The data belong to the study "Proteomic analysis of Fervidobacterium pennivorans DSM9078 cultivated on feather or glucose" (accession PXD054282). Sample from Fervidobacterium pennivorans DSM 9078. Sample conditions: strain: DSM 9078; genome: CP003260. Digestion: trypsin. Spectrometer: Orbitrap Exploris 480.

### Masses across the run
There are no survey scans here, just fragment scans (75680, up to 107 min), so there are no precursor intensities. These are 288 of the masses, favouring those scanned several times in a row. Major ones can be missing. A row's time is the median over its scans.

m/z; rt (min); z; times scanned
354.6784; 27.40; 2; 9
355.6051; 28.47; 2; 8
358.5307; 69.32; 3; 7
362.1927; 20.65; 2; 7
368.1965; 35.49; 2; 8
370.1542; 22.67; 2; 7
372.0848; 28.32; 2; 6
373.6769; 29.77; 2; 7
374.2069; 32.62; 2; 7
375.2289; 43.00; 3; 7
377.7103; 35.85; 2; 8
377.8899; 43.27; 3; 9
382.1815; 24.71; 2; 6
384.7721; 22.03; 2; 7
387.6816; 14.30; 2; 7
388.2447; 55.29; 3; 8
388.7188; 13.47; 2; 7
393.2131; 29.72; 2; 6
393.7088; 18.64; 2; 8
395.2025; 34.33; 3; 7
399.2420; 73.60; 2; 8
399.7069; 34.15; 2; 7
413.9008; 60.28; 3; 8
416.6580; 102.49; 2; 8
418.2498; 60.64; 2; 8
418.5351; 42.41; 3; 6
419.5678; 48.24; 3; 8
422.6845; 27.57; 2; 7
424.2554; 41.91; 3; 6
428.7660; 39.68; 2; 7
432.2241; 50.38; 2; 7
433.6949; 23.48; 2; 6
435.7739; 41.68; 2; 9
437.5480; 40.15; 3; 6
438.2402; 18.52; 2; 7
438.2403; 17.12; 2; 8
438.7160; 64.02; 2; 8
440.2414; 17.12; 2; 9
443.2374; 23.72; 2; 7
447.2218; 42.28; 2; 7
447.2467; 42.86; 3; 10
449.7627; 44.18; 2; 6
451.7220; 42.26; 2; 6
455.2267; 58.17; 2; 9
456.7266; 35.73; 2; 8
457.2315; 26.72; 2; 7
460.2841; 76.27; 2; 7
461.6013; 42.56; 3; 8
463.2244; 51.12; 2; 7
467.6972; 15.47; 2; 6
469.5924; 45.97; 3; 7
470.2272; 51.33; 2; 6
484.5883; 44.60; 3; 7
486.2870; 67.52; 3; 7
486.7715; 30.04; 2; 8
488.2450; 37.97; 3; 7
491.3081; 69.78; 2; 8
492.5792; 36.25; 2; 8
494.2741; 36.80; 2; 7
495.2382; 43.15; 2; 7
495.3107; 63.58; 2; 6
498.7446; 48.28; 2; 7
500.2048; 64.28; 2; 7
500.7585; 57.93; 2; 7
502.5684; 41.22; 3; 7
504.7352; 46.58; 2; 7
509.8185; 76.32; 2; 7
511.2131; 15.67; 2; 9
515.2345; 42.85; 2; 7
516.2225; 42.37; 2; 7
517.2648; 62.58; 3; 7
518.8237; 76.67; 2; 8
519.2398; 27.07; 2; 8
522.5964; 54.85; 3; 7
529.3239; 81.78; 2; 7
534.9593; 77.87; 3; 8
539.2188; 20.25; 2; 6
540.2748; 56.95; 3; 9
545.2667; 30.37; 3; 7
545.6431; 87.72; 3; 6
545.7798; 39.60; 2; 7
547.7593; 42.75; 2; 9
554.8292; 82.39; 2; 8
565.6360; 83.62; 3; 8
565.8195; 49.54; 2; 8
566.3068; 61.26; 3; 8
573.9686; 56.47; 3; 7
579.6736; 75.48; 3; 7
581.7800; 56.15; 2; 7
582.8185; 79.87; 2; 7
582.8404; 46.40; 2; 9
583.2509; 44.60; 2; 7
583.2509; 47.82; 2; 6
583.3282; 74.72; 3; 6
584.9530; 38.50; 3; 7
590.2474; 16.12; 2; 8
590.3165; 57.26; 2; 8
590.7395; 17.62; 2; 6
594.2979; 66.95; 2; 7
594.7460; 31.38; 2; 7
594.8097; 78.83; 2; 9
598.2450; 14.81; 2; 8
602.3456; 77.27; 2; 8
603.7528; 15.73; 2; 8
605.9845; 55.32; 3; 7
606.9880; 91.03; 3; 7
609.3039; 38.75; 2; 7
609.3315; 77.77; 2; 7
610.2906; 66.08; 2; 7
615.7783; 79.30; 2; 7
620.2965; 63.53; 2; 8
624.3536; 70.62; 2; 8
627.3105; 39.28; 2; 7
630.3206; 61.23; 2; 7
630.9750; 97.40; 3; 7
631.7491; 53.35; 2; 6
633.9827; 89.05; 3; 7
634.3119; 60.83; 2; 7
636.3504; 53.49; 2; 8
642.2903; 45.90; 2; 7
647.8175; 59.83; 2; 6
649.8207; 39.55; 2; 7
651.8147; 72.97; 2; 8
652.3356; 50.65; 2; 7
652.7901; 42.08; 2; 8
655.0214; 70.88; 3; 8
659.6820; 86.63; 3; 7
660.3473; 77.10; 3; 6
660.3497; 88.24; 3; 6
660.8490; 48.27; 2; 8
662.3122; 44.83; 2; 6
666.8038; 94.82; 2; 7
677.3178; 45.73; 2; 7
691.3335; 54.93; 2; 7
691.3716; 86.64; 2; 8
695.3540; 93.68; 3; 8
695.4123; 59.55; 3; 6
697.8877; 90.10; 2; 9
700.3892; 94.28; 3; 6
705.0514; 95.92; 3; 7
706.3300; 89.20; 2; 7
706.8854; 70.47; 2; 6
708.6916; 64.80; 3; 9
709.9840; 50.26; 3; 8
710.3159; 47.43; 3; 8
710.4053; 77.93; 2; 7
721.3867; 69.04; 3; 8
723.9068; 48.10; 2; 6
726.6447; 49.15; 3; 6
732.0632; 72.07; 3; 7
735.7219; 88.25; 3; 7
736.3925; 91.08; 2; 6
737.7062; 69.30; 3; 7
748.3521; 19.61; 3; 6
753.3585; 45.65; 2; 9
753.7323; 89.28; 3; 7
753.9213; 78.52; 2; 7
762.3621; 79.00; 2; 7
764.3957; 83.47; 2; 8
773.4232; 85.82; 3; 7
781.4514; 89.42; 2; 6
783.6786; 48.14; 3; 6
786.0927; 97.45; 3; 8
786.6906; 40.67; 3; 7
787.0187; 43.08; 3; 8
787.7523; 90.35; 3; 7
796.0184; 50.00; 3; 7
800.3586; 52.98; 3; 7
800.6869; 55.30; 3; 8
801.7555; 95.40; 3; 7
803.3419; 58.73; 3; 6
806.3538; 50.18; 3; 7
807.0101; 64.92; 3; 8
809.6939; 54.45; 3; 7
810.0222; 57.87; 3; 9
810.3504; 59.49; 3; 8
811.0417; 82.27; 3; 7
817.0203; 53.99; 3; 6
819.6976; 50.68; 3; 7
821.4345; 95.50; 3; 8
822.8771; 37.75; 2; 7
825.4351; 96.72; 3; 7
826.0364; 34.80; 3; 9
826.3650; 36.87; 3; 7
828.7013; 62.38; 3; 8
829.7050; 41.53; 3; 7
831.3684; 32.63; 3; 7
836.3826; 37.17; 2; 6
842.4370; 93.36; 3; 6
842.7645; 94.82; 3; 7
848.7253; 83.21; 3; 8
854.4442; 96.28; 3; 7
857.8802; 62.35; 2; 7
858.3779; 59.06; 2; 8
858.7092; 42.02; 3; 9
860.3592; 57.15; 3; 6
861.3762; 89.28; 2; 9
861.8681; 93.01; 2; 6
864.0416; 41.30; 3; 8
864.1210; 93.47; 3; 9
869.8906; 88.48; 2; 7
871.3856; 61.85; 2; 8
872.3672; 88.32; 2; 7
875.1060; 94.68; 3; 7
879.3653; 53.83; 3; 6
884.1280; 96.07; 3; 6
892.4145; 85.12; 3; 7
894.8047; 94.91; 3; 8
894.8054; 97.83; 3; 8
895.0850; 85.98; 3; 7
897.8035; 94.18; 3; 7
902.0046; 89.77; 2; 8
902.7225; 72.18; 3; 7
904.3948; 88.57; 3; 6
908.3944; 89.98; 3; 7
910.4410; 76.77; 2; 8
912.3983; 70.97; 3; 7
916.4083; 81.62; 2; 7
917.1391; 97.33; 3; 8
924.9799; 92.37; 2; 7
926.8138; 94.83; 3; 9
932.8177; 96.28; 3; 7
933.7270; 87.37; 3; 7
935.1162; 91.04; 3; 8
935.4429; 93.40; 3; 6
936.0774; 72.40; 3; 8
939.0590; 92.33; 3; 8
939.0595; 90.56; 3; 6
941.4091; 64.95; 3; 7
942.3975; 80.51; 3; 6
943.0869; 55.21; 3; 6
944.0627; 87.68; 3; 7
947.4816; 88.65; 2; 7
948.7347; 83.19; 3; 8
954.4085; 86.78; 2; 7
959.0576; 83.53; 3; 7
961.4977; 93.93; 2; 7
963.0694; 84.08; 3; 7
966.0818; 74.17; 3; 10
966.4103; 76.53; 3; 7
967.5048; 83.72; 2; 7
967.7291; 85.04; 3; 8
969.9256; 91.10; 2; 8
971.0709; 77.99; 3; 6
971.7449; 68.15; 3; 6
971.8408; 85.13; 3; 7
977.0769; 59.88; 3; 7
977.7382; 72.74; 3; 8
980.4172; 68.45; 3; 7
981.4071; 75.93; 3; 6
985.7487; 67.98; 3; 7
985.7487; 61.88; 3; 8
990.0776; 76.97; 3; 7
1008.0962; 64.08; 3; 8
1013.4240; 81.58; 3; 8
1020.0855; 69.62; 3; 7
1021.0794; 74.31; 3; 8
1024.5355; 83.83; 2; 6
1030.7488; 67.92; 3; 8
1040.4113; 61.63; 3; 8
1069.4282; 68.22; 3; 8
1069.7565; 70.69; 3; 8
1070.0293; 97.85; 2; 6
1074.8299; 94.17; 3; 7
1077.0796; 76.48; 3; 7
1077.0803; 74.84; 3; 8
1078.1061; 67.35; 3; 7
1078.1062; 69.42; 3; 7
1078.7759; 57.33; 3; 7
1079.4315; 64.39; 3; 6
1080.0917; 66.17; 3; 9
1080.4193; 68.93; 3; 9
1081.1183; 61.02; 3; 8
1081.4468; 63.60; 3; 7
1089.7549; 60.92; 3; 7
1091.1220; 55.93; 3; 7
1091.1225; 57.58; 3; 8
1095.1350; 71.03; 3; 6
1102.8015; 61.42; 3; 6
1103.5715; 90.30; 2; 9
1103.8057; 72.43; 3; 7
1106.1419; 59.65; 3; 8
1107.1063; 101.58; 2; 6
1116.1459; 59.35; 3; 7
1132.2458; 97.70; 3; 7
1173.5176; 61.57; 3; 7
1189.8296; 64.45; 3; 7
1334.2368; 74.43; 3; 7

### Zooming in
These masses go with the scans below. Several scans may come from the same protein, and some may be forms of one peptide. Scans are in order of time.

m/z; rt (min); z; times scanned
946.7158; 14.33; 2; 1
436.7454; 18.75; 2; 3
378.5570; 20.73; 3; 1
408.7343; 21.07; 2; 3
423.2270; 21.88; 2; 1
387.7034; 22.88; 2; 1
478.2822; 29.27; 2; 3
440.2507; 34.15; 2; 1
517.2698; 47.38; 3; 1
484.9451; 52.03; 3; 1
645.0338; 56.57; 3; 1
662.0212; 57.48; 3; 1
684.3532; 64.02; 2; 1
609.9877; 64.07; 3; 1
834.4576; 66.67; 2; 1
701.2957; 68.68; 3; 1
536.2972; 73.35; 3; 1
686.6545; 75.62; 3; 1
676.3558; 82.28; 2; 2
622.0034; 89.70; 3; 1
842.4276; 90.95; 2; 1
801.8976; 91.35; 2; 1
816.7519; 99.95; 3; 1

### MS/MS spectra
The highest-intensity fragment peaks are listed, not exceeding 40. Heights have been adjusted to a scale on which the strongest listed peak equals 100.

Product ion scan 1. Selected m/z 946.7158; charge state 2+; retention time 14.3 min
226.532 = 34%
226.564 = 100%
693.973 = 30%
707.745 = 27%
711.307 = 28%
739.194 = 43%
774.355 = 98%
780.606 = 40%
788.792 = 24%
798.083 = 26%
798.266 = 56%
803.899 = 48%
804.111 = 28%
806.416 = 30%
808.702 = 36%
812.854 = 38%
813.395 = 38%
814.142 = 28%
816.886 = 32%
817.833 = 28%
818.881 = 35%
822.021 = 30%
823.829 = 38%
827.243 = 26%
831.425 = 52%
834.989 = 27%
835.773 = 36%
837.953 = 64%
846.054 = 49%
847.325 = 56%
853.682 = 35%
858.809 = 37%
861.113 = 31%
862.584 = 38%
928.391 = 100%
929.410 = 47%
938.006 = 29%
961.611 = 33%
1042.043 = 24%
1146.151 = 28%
Top candidate: unknown

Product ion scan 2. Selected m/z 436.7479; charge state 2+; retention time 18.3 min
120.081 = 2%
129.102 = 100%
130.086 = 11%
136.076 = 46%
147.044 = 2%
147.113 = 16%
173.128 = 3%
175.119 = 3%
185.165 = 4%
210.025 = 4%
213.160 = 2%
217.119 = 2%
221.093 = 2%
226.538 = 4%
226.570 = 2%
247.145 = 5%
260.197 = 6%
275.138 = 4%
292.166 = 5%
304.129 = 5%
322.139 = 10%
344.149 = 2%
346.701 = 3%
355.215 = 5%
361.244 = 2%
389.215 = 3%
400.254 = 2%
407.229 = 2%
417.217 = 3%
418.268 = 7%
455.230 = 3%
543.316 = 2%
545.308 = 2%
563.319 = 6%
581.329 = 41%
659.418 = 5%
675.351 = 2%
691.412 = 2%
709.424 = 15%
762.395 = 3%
Top candidate: YKYGTIK, almost certain
From: ABC transporter periplasmic binding protein, thiB subfamily (Ferpe_0223, H9UA31)
Peak assignments:
129.102 y1-H2O
130.086 y1-NH3
136.076 imm. Y
147.113 y1
221.093 int(YG)
260.197 y2
275.138 b2-NH3
292.166 b2
304.129 int(YGT-H2O)
322.139 int(YGT)
346.701 y6-NH3(2+)
355.215 y6(2+)
361.244 y3
400.254 y4-H2O
418.268 y4
455.230 b3
563.319 y5-H2O
581.329 y5
691.412 y6-H2O
709.424 y6

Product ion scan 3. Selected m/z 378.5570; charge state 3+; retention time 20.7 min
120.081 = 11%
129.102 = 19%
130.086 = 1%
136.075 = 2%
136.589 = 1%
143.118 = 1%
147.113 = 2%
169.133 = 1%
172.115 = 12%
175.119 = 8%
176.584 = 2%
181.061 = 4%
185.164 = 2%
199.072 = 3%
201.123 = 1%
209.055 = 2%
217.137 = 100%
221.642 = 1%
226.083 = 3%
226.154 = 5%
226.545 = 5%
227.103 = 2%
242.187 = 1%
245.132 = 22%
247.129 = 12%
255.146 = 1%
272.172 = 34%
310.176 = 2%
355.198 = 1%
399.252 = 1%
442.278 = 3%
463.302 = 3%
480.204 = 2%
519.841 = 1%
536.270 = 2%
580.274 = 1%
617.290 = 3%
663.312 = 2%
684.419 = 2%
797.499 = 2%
Top candidate: KDLLKPEYK, about even
From: ABC transporter periplasmic binding protein, thiB subfamily (Ferpe_0223, H9UA31), if the peptide is right
Peak assignments:
129.102 y1-H2O
130.086 y1-NH3
136.075 imm. Y
147.113 y1
227.103 b2-NH3
310.176 y2
536.270 y4

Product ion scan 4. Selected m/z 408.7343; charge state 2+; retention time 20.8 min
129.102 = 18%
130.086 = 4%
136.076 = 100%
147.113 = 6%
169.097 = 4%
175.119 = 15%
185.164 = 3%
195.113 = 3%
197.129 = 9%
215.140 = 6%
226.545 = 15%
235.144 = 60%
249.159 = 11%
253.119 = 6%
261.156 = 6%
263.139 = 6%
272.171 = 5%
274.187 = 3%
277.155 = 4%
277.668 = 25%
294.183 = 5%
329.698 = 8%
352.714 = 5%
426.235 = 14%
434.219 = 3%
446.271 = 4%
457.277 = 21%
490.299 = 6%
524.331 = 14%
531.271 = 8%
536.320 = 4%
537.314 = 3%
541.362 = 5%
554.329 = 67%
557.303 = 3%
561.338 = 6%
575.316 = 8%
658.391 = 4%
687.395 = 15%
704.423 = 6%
Top candidate: YVPPVNK, highly likely
From: ABC transporter periplasmic binding protein, thiB subfamily (Ferpe_0223, H9UA31)
Peak assignments:
129.102 y1-H2O
130.086 y1-NH3
136.076 imm. Y
147.113 y1
195.113 int(PP)
197.129 int(VP)
235.144 a2
261.156 y2
263.139 b2
277.668 y5(2+)
294.183 int(VPP)
457.277 y4
554.329 y5

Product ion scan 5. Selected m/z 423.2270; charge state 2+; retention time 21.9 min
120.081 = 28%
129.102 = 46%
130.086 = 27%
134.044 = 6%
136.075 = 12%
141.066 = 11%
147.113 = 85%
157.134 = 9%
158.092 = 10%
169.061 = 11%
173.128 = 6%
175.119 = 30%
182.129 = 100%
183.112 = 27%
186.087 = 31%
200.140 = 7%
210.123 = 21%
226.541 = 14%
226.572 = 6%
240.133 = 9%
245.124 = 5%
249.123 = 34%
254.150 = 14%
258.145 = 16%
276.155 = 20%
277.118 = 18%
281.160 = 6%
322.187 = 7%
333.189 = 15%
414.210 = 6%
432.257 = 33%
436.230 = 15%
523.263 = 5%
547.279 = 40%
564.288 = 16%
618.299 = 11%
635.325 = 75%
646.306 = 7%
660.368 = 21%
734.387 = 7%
Top candidate: ANLDVASR, almost certain
From: Multisubunit Na+/H+ antiporter, MnhE subunit (Ferpe_2022, H9UEX6)
Peak assignments:
158.092 a2
169.061 b2-NH3
175.119 y1
186.087 b2
240.133 int(VAS-H2O)
245.124 y2-NH3
258.145 int(VAS)
281.160 b3-H2O
333.189 y3
432.257 y4
547.279 y5
660.368 y6

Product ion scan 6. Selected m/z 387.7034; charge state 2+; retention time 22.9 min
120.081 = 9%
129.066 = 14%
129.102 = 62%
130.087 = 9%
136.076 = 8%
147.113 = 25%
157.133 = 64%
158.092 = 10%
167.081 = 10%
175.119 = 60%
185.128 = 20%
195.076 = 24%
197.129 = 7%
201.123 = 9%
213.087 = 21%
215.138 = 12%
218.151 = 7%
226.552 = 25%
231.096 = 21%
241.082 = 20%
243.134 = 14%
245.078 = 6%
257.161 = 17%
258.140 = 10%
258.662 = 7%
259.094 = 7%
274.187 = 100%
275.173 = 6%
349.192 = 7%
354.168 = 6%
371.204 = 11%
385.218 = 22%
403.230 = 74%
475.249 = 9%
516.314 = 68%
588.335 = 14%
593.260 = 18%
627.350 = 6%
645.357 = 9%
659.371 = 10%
Top candidate: EEQIGAK, about even; alternatively EEIQGAK, about even
From: Cyclic nucleotide-binding protein (Ferpe_1629, H9UDU5), if the peptide is right
Peak assignments, taking the likeliest candidate:
129.102 y1-H2O
130.087 y1-NH3
147.113 y1
201.123 y2-NH3
218.151 y2
231.096 a2
241.082 b2-H2O
257.161 y3-H2O
258.140 y3-NH3
258.662 y5(2+)
259.094 b2
275.173 y3
516.314 y5
627.350 y6-H2O
645.357 y6

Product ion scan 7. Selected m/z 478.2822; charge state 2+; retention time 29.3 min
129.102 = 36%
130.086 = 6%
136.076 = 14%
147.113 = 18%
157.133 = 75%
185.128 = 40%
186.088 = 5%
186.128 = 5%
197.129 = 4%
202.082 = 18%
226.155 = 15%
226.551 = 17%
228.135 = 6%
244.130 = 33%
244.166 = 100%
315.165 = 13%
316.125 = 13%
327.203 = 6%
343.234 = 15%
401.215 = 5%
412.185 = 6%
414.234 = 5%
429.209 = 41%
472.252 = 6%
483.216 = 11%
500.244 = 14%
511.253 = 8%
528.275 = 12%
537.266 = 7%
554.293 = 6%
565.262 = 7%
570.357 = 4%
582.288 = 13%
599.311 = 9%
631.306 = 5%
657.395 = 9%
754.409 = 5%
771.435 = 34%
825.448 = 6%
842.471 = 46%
Top candidate: KEQINPVK, about even
From: Glycosyltransferase family 4 protein (ENT72_03230, A0A7C4VVC3), if the peptide is right
Peak assignments:
129.102 y1-H2O
130.086 y1-NH3
147.113 y1
343.234 y3
414.234 y7(2+)
570.357 y5

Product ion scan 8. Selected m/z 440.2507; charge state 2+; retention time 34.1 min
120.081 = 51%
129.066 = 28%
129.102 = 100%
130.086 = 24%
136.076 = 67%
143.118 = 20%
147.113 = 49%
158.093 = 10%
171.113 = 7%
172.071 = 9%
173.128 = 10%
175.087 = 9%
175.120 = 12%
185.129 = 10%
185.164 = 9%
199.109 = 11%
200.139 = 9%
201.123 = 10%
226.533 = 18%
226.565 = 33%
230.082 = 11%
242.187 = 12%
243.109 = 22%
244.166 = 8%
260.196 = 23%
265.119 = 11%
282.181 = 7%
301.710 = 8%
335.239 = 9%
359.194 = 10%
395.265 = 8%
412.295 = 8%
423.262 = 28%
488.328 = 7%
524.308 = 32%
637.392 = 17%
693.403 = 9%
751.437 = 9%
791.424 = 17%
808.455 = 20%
Top candidate: AGNLTYLK, almost certain
From: Acyltransferase 3 domain-containing protein (Ferpe_1308, H9UCZ2)
Peak assignments:
129.066 b2
129.102 y1-H2O
130.086 y1-NH3
136.076 imm. Y
147.113 y1
172.071 int(GN)
242.187 y2-H2O
243.109 b3
260.196 y2
265.119 int(TY)
423.262 y3
524.308 y4
637.392 y5
751.437 y6
791.424 y7-NH3
808.455 y7

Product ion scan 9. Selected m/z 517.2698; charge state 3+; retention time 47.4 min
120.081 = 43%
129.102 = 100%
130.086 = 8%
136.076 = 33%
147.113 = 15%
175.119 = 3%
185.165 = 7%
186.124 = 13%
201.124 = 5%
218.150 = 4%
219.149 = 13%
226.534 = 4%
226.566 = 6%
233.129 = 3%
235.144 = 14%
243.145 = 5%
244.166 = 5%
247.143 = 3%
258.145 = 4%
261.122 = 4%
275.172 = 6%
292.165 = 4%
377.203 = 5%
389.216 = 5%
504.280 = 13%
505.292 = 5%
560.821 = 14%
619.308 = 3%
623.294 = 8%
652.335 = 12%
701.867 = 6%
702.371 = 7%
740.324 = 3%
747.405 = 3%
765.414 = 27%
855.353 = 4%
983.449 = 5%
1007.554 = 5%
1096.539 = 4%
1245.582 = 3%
Top candidate: FVERFPEEQIGAK, highly likely
From: Cyclic nucleotide-binding protein (Ferpe_1629, H9UDU5)
Peak assignments:
120.081 imm. F
129.102 y1-H2O
130.086 y1-NH3
147.113 y1
201.124 y2-NH3
218.150 y2
219.149 a2
247.143 b2
258.145 y3-NH3
275.172 y3
652.335 y11(2+)
701.867 y12(2+)
702.371 y12(2+) iso1

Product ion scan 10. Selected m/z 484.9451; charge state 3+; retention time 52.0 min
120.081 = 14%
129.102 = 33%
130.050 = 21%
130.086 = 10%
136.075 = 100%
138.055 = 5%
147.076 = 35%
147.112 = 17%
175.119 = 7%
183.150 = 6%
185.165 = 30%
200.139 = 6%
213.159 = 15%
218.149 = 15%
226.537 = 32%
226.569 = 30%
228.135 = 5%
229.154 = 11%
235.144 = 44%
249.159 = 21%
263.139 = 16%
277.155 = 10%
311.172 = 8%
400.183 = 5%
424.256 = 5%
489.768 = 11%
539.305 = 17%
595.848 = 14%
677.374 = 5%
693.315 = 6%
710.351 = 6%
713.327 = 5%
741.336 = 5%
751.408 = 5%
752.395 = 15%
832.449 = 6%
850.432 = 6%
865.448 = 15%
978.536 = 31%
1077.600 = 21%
Top candidate: VYIVLNDRYVAK, almost certain
From: Cyclic nucleotide-binding protein (Ferpe_1629, H9UDU5)
Peak assignments:
129.102 y1-H2O
130.086 y1-NH3
136.075 imm. Y
147.112 y1
185.165 int(IV-CO)
200.139 y2-H2O
213.159 int(IV)
218.149 y2
228.135 int(LN)
235.144 a2
249.159 int(YI-CO)
263.139 b2
277.155 int(YI)
489.768 y8(2+)
539.305 y9(2+)
595.848 y10(2+)
677.374 y11(2+)
751.408 y6
865.448 y7
978.536 y8
1077.600 y9

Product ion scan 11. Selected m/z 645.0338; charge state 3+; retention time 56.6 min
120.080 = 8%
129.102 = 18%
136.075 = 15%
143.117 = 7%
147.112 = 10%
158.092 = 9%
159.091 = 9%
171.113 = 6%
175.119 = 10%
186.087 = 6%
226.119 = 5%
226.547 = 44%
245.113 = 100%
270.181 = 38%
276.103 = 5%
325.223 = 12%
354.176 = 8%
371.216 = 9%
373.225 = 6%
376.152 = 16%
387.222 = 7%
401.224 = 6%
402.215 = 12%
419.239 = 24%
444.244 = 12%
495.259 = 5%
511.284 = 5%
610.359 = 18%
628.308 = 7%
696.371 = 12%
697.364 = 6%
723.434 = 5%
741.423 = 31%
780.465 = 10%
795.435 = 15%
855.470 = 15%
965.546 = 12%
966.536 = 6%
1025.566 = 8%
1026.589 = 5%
Top candidate: NAPKADVVIGLNPQQLQK, highly likely
From: ABC transporter periplasmic binding protein, thiB subfamily (Ferpe_0223, H9UA31)
Peak assignments:
129.102 y1-H2O
147.112 y1
158.092 a2
186.087 b2
270.181 int(VIG)
354.176 int(PQQ)
371.216 y6(2+)
511.284 int(PKADV)
610.359 int(PKADVV)
696.371 b7
741.423 y6
795.435 b8
855.470 y7
965.546 b10
1025.566 y9

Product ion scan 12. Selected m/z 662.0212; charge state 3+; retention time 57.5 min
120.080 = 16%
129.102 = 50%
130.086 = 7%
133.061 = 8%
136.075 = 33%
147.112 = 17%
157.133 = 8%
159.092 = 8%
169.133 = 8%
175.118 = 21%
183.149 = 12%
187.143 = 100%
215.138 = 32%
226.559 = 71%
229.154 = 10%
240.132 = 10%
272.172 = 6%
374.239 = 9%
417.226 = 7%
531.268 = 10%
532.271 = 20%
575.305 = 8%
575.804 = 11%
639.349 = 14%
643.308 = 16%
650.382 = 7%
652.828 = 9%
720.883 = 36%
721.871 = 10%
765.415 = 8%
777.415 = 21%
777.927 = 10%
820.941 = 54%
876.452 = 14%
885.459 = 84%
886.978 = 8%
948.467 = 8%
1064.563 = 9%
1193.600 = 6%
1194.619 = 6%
Top candidate: TLESIYKEEGNIIYRR, highly likely
From: Cyclic nucleotide-binding protein (Ferpe_1629, H9UDU5)
Peak assignments:
136.075 imm. Y
175.118 y1
187.143 a2
215.138 b2
575.305 y9(2+)
575.804 y9(2+) iso1
639.349 y10(2+)
720.883 y11(2+)
777.415 y12(2+)
820.941 y13(2+)
876.452 y14-H2O(2+)
885.459 y14(2+)

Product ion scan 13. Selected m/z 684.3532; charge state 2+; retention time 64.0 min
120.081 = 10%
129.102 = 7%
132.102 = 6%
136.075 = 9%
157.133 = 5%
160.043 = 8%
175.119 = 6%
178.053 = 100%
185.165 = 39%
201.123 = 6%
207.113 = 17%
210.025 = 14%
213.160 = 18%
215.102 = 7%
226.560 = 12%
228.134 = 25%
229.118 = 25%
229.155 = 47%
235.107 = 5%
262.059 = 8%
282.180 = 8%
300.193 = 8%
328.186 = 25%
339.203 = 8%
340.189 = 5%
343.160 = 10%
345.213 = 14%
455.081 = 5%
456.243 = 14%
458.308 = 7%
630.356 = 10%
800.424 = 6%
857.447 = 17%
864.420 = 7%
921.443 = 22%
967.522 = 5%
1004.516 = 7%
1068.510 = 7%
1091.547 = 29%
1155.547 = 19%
Top candidate: VISFGSM(ox)GDVLAR, almost certain
From: ABC transporter periplasmic binding protein, thiB subfamily (Ferpe_0223, H9UA31)
Peak assignments:
120.081 imm. F
175.119 y1
185.165 a2
213.160 b2
282.180 b3-H2O
300.193 b3
328.186 int(DVL)
458.308 y4
630.356 y6
800.424 y8-CH4SO
857.447 y9-CH4SO
864.420 y8
921.443 y9
1004.516 y10-CH4SO
1068.510 y10
1091.547 y11-CH4SO
1155.547 y11

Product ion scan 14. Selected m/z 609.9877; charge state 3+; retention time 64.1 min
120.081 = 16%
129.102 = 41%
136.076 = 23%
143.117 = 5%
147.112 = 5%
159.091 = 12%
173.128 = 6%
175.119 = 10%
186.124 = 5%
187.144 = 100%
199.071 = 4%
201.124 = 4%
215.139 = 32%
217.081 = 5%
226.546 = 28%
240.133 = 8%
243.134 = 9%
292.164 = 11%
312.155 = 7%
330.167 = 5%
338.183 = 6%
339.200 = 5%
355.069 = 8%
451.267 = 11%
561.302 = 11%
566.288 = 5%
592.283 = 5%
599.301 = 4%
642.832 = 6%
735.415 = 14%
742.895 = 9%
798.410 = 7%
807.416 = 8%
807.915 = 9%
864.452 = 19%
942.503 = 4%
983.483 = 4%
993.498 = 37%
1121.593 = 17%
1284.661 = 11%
Relative to scan 12, this peptide measures about 156.10 Da lighter. Recurring here: scan 12's b2 and y1. Moved by the same mass, divided by the ion's charge: that scan's y10(2+) to 561.302 (y9(2+) here), y11(2+) to 642.832 (y10(2+) here), y13(2+) to 742.895 (y12(2+) here), y14(2+) to 807.416 (y13(2+) here).
Top candidate: TLESIYKEEGNIIYR, almost certain
From: Cyclic nucleotide-binding protein (Ferpe_1629, H9UDU5)
Peak assignments:
136.076 imm. Y
173.128 int(SI-CO)
175.119 y1
187.144 a2
199.071 int(ES-H2O)
201.124 int(SI)
215.139 b2
217.081 int(ES)
243.134 int(LE)
292.164 int(YK)
312.155 int(LES-H2O)
330.167 int(LES)
338.183 y2
451.267 y3
561.302 y9(2+)
642.832 y10(2+)
735.415 y6
742.895 y12(2+)
798.410 y13-H2O(2+)
807.416 y13(2+)
807.915 y13(2+) iso1
864.452 y7
993.498 y8
1121.593 y9
1284.661 y10

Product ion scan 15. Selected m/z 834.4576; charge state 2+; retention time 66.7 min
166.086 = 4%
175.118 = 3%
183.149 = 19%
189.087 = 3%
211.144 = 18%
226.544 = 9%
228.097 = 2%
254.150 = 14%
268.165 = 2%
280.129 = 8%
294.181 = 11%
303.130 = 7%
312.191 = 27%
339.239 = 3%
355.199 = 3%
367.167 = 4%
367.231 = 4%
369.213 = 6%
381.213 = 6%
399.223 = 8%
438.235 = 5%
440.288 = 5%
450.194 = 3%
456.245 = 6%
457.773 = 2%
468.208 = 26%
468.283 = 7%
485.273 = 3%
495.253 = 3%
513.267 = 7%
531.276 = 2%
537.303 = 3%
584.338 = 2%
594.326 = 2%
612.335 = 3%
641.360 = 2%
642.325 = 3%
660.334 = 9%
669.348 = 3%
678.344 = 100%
Top candidate: LNPTVNDRLDEILR, about even
From: ABC transporter periplasmic binding protein, thiB subfamily (Ferpe_0223, H9UA31), if the peptide is right
Peak assignments:
175.118 y1
457.773 y7(2+)

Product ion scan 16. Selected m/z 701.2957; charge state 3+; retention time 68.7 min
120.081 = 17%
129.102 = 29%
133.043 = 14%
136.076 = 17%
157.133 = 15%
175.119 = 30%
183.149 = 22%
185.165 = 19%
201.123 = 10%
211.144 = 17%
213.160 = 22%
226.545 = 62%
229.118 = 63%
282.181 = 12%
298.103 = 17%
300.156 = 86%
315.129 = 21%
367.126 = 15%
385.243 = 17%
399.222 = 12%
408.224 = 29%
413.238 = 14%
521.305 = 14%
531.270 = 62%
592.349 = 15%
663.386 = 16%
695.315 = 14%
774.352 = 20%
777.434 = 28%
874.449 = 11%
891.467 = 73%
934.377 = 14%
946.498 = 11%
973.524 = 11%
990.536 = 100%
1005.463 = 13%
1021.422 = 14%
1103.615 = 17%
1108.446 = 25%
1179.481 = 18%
Top candidate: none found
Several fragments fit a peptide of similar m/z: LDAIVNNAAIGGFK/2 at m/z 701.89, with b2 229.118, b3 300.156, y4 408.224, b4 413.238, y5 521.305, y6 592.349, y7 663.386, y9 891.467, y10 990.536, y11 1103.615

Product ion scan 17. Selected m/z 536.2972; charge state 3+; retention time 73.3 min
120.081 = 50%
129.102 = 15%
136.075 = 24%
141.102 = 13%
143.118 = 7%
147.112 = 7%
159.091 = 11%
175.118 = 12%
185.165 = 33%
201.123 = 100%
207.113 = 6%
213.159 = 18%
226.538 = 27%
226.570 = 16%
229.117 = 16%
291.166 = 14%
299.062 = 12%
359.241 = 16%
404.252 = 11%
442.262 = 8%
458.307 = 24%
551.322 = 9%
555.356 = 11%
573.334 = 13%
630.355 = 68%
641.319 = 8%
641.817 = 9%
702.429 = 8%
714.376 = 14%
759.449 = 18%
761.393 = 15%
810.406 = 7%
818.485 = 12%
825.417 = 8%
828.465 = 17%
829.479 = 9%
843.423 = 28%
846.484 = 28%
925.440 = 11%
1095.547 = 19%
Relative to scan 13, the neutral mass is about 239.18 Da heavier. Shared peaks include scan 13's y1, y4 and y6.
Top candidate: VRVISFGSMGDVLAR, almost certain
From: ABC transporter periplasmic binding protein, thiB subfamily (Ferpe_0223, H9UA31)
Peak assignments:
120.081 b2-NH3(2+)
175.118 y1
359.241 y3
458.307 y4
555.356 b5
573.334 y5
630.355 y6
702.429 b6
759.449 b7
761.393 y7
818.485 a8
828.465 b8-H2O
846.484 b8

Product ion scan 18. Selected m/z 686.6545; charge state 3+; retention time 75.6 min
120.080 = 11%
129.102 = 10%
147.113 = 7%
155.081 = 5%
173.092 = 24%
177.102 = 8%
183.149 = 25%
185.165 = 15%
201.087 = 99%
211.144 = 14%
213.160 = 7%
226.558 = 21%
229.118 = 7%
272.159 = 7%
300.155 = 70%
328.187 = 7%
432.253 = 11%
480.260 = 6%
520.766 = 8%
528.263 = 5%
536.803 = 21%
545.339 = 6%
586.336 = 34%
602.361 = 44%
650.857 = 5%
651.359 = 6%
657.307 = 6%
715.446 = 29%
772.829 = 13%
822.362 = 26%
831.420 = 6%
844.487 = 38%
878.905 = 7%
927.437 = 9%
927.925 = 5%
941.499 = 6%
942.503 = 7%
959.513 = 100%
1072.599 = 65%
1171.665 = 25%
Top candidate: GFPIVC(cam)DNDYGDFRLNR, highly likely
From: Pseudouridine synthase (Ferpe_1038, H9UCA2)
Peak assignments:
120.080 imm. F
177.102 a2
520.766 y8(2+)
772.829 y12(2+)
822.362 y13(2+)
878.905 y14(2+)
927.437 y15(2+)

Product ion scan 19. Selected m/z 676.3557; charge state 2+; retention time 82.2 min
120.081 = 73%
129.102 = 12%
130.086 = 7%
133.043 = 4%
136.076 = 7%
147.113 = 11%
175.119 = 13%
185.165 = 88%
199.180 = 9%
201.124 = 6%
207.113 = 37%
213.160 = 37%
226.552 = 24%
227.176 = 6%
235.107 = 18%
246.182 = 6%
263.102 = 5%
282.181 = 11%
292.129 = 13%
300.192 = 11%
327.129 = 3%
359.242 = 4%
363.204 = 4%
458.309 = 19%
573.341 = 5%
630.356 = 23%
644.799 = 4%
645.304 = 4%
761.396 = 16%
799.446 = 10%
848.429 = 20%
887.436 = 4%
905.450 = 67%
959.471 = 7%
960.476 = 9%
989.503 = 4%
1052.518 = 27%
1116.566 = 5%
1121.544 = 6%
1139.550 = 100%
Against scan 13, this peptide measures about 16.00 Da lighter. The peaks in common include that scan's b2, b3, y1, y4 and y6. Moved by the same mass: scan 13's y8 to 848.429, y9 to 905.450, y10 to 1052.518, y11 to 1139.550.
Top candidate: VISFGSMGDVLAR, almost certain
From: ABC transporter periplasmic binding protein, thiB subfamily (Ferpe_0223, H9UA31)
Peak assignments:
120.081 imm. F
175.119 y1
185.165 a2
201.124 int(IS)
207.113 int(SF-CO)
213.160 b2
235.107 int(SF)
282.181 b3-H2O
292.129 int(SFG)
300.192 b3
359.242 y3
458.309 y4
630.356 y6
761.396 y7
848.429 y8
887.436 y9-H2O
905.450 y9
1052.518 y10
1121.544 y11-H2O
1139.550 y11

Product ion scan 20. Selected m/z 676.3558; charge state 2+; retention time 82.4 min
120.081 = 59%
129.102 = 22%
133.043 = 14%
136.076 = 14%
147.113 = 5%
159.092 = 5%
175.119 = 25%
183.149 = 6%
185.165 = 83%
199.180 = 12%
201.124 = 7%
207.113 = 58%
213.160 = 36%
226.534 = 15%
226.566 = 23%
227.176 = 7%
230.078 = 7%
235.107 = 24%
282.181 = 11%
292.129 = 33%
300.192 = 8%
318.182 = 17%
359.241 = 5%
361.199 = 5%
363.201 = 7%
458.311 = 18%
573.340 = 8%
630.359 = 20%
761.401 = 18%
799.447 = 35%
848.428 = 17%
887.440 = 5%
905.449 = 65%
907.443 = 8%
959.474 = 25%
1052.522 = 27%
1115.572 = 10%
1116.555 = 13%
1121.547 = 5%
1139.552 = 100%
The same precursor as scan 19 and at about the same time. Shared peaks include that scan's y3, y4, y6, y7, y8, y9, y10 and y11.
Top candidate: VISFGSMGDVLAR, almost certain
From: ABC transporter periplasmic binding protein, thiB subfamily (Ferpe_0223, H9UA31)
Peak assignments:
120.081 imm. F
175.119 y1
185.165 a2
201.124 int(IS)
207.113 int(SF-CO)
213.160 b2
235.107 int(SF)
282.181 b3-H2O
292.129 int(SFG)
300.192 b3
359.241 y3
458.311 y4
573.340 y5
630.359 y6
761.401 y7
848.428 y8
887.440 y9-H2O
905.449 y9
1052.522 y10
1121.547 y11-H2O
1139.552 y11

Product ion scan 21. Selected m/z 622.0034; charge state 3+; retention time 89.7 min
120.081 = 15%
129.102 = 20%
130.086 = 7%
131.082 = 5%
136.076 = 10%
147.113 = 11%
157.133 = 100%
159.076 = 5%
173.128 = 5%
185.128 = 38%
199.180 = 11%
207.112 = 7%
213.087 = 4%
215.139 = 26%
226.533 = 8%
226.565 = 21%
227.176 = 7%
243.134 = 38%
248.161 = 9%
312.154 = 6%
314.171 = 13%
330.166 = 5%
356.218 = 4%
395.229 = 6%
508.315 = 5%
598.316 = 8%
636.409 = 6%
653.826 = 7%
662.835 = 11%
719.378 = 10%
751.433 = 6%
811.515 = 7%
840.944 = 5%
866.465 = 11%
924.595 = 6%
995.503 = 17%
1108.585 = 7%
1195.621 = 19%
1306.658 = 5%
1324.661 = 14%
Top candidate: AIELIESLEDDKLFTK, almost certain
From: Cyclic nucleotide-binding protein (Ferpe_1629, H9UDU5)
Peak assignments:
120.081 imm. F
129.102 y1-H2O
130.086 y1-NH3
147.113 y1
157.133 a2
185.128 b2
199.180 int(LI-CO)
215.139 int(IE-CO)
227.176 int(LI)
243.134 int(IE)
248.161 y2
312.154 int(IES-H2O)
314.171 b3
330.166 int(IES)
356.218 int(IEL)
395.229 y3
508.315 y4
598.316 y10(2+)
636.409 y5
653.826 y11-H2O(2+)
662.835 y11(2+)
719.378 y12(2+)
751.433 y6
866.465 y7
995.503 y8
1108.585 y9
1195.621 y10
1306.658 y11-H2O
1324.661 y11

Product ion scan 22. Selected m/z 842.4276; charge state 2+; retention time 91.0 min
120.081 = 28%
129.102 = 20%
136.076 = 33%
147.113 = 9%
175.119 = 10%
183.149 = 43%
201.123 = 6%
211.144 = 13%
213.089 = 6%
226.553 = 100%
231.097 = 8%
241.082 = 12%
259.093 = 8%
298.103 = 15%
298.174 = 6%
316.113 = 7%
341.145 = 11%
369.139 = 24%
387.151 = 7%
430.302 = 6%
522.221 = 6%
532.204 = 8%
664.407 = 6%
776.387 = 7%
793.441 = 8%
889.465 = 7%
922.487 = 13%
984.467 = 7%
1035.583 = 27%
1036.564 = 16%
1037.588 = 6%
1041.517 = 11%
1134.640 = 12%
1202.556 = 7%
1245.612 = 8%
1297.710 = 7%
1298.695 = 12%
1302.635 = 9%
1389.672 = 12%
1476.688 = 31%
Top candidate: EEGAYVLEEYAAIVK, almost certain
From: ABC transporter periplasmic binding protein, thiB subfamily (Ferpe_0223, H9UA31)
Peak assignments:
129.102 y1-H2O
136.076 imm. Y
147.113 y1
231.097 a2
241.082 b2-H2O
259.093 b2
298.103 b3-H2O
316.113 b3
369.139 b4-H2O
387.151 b4
430.302 y4
532.204 b5-H2O
664.407 y6
793.441 y7
922.487 y8
1035.583 y9
1134.640 y10
1297.710 y11

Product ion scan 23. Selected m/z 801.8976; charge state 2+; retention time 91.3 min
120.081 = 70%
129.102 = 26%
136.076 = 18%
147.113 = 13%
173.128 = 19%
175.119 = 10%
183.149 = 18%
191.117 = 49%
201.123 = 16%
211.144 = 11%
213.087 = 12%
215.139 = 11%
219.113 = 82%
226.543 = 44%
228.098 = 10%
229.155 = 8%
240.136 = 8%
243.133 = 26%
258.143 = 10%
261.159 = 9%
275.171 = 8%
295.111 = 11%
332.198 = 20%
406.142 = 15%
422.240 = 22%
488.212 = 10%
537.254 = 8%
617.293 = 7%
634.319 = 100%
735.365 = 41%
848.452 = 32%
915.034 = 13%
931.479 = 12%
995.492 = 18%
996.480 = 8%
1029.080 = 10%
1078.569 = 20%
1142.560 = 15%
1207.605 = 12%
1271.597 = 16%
Top candidate: AFIEFM(ox)LTPDFQK, almost certain
From: ABC transporter periplasmic binding protein, thiB subfamily (Ferpe_0223, H9UA31)
Peak assignments:
120.081 imm. F
129.102 y1-H2O
147.113 y1
191.117 a2
213.087 int(PD)
215.139 int(LT)
219.113 b2
243.133 int(IE)
258.143 y2-NH3
261.159 int(FI)
275.171 y2
295.111 int(FM(ox))
332.198 b3
422.240 y3
488.212 int(PDFQ)
617.293 y5-NH3
634.319 y5
735.365 y6
848.452 y7
995.492 y8
1142.560 y9
1207.605 y10-CH4SO
1271.597 y10

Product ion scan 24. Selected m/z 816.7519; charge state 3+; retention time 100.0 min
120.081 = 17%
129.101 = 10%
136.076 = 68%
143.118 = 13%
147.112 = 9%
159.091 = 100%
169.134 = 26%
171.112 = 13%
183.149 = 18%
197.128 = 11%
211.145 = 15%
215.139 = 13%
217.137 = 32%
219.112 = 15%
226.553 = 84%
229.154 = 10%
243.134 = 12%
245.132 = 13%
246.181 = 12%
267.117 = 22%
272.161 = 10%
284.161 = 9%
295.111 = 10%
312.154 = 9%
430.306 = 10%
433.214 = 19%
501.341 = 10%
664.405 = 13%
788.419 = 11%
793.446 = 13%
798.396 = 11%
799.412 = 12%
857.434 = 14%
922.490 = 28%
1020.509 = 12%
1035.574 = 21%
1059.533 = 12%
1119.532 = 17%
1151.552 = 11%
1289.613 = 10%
Against scan 22, the neutral mass is about 764.39 Da heavier. The peaks in common include scan 22's y1, y4, y6, y7, y8 and y9. Moved by the same mass: scan 22's b4 to 1151.552 (b10 here).
Top candidate: YMPIIFEEGAYVLEEYAAIVK, almost certain
From: ABC transporter periplasmic binding protein, thiB subfamily (Ferpe_0223, H9UA31)
Peak assignments:
120.081 imm. F
129.101 y1-H2O
136.076 imm. Y
147.112 y1
229.154 y2-NH3
246.181 y2
267.117 a2
295.111 b2
430.306 y4
501.341 y5
664.405 y6
793.446 y7
922.490 y8
1035.574 y9
1151.552 b10

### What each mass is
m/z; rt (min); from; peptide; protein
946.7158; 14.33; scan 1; unknown; -
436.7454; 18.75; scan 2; YKYGTIK; ABC transporter periplasmic binding protein, thiB subfamily (H9UA31)
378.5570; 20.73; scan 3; KDLLKPEYK (uncertain); ABC transporter periplasmic binding protein, thiB subfamily (H9UA31), if the peptide is right
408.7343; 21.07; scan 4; YVPPVNK; ABC transporter periplasmic binding protein, thiB subfamily (H9UA31)
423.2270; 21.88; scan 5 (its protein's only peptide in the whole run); ANLDVASR; Multisubunit Na+/H+ antiporter, MnhE subunit (H9UEX6) (rests on one peptide)
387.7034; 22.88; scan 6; EEQIGAK (uncertain); Cyclic nucleotide-binding protein (H9UDU5), if the peptide is right
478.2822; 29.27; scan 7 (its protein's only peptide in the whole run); KEQINPVK (uncertain); Glycosyltransferase family 4 protein (A0A7C4VVC3), if the peptide is right (rests on one peptide)
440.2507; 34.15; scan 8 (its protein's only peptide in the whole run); AGNLTYLK; Acyltransferase 3 domain-containing protein (H9UCZ2) (rests on one peptide)
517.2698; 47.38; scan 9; FVERFPEEQIGAK; Cyclic nucleotide-binding protein (H9UDU5)
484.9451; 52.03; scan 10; VYIVLNDRYVAK; Cyclic nucleotide-binding protein (H9UDU5)
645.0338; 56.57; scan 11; NAPKADVVIGLNPQQLQK; ABC transporter periplasmic binding protein, thiB subfamily (H9UA31)
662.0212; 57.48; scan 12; TLESIYKEEGNIIYRR; Cyclic nucleotide-binding protein (H9UDU5)
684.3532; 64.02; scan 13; VISFGSM(ox)GDVLAR; ABC transporter periplasmic binding protein, thiB subfamily (H9UA31)
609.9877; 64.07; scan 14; TLESIYKEEGNIIYR; Cyclic nucleotide-binding protein (H9UDU5)
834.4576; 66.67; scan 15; LNPTVNDRLDEILR (uncertain); ABC transporter periplasmic binding protein, thiB subfamily (H9UA31), if the peptide is right
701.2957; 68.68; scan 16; unknown; -
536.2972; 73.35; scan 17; VRVISFGSMGDVLAR; ABC transporter periplasmic binding protein, thiB subfamily (H9UA31)
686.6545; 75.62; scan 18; GFPIVC(cam)DNDYGDFRLNR; Pseudouridine synthase (H9UCA2)
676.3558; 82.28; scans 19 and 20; VISFGSMGDVLAR; ABC transporter periplasmic binding protein, thiB subfamily (H9UA31)
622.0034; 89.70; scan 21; AIELIESLEDDKLFTK; Cyclic nucleotide-binding protein (H9UDU5)
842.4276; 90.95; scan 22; EEGAYVLEEYAAIVK; ABC transporter periplasmic binding protein, thiB subfamily (H9UA31)
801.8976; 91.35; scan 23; AFIEFM(ox)LTPDFQK; ABC transporter periplasmic binding protein, thiB subfamily (H9UA31)
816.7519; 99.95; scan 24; YMPIIFEEGAYVLEEYAAIVK; ABC transporter periplasmic binding protein, thiB subfamily (H9UA31)

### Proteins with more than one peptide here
- Scans 2, 4, 11, 13, 17, 19, 20, 22, 23 and 24: 8 peptides of ABC transporter periplasmic binding protein, thiB subfamily (Ferpe_0223, H9UA31). These scans cover residues 52-66, 72-89, 225-252, 262-274 and 296-302 of its 327 residues. Scans 3 and 15 may belong here too.
- Scans 9, 10, 12, 14 and 21: 5 peptides of Cyclic nucleotide-binding protein (Ferpe_1629, H9UDU5). These scans cover residues 135-150, 157-169, 178-189 and 212-227 of its 243 residues. Scan 6 may belong here too.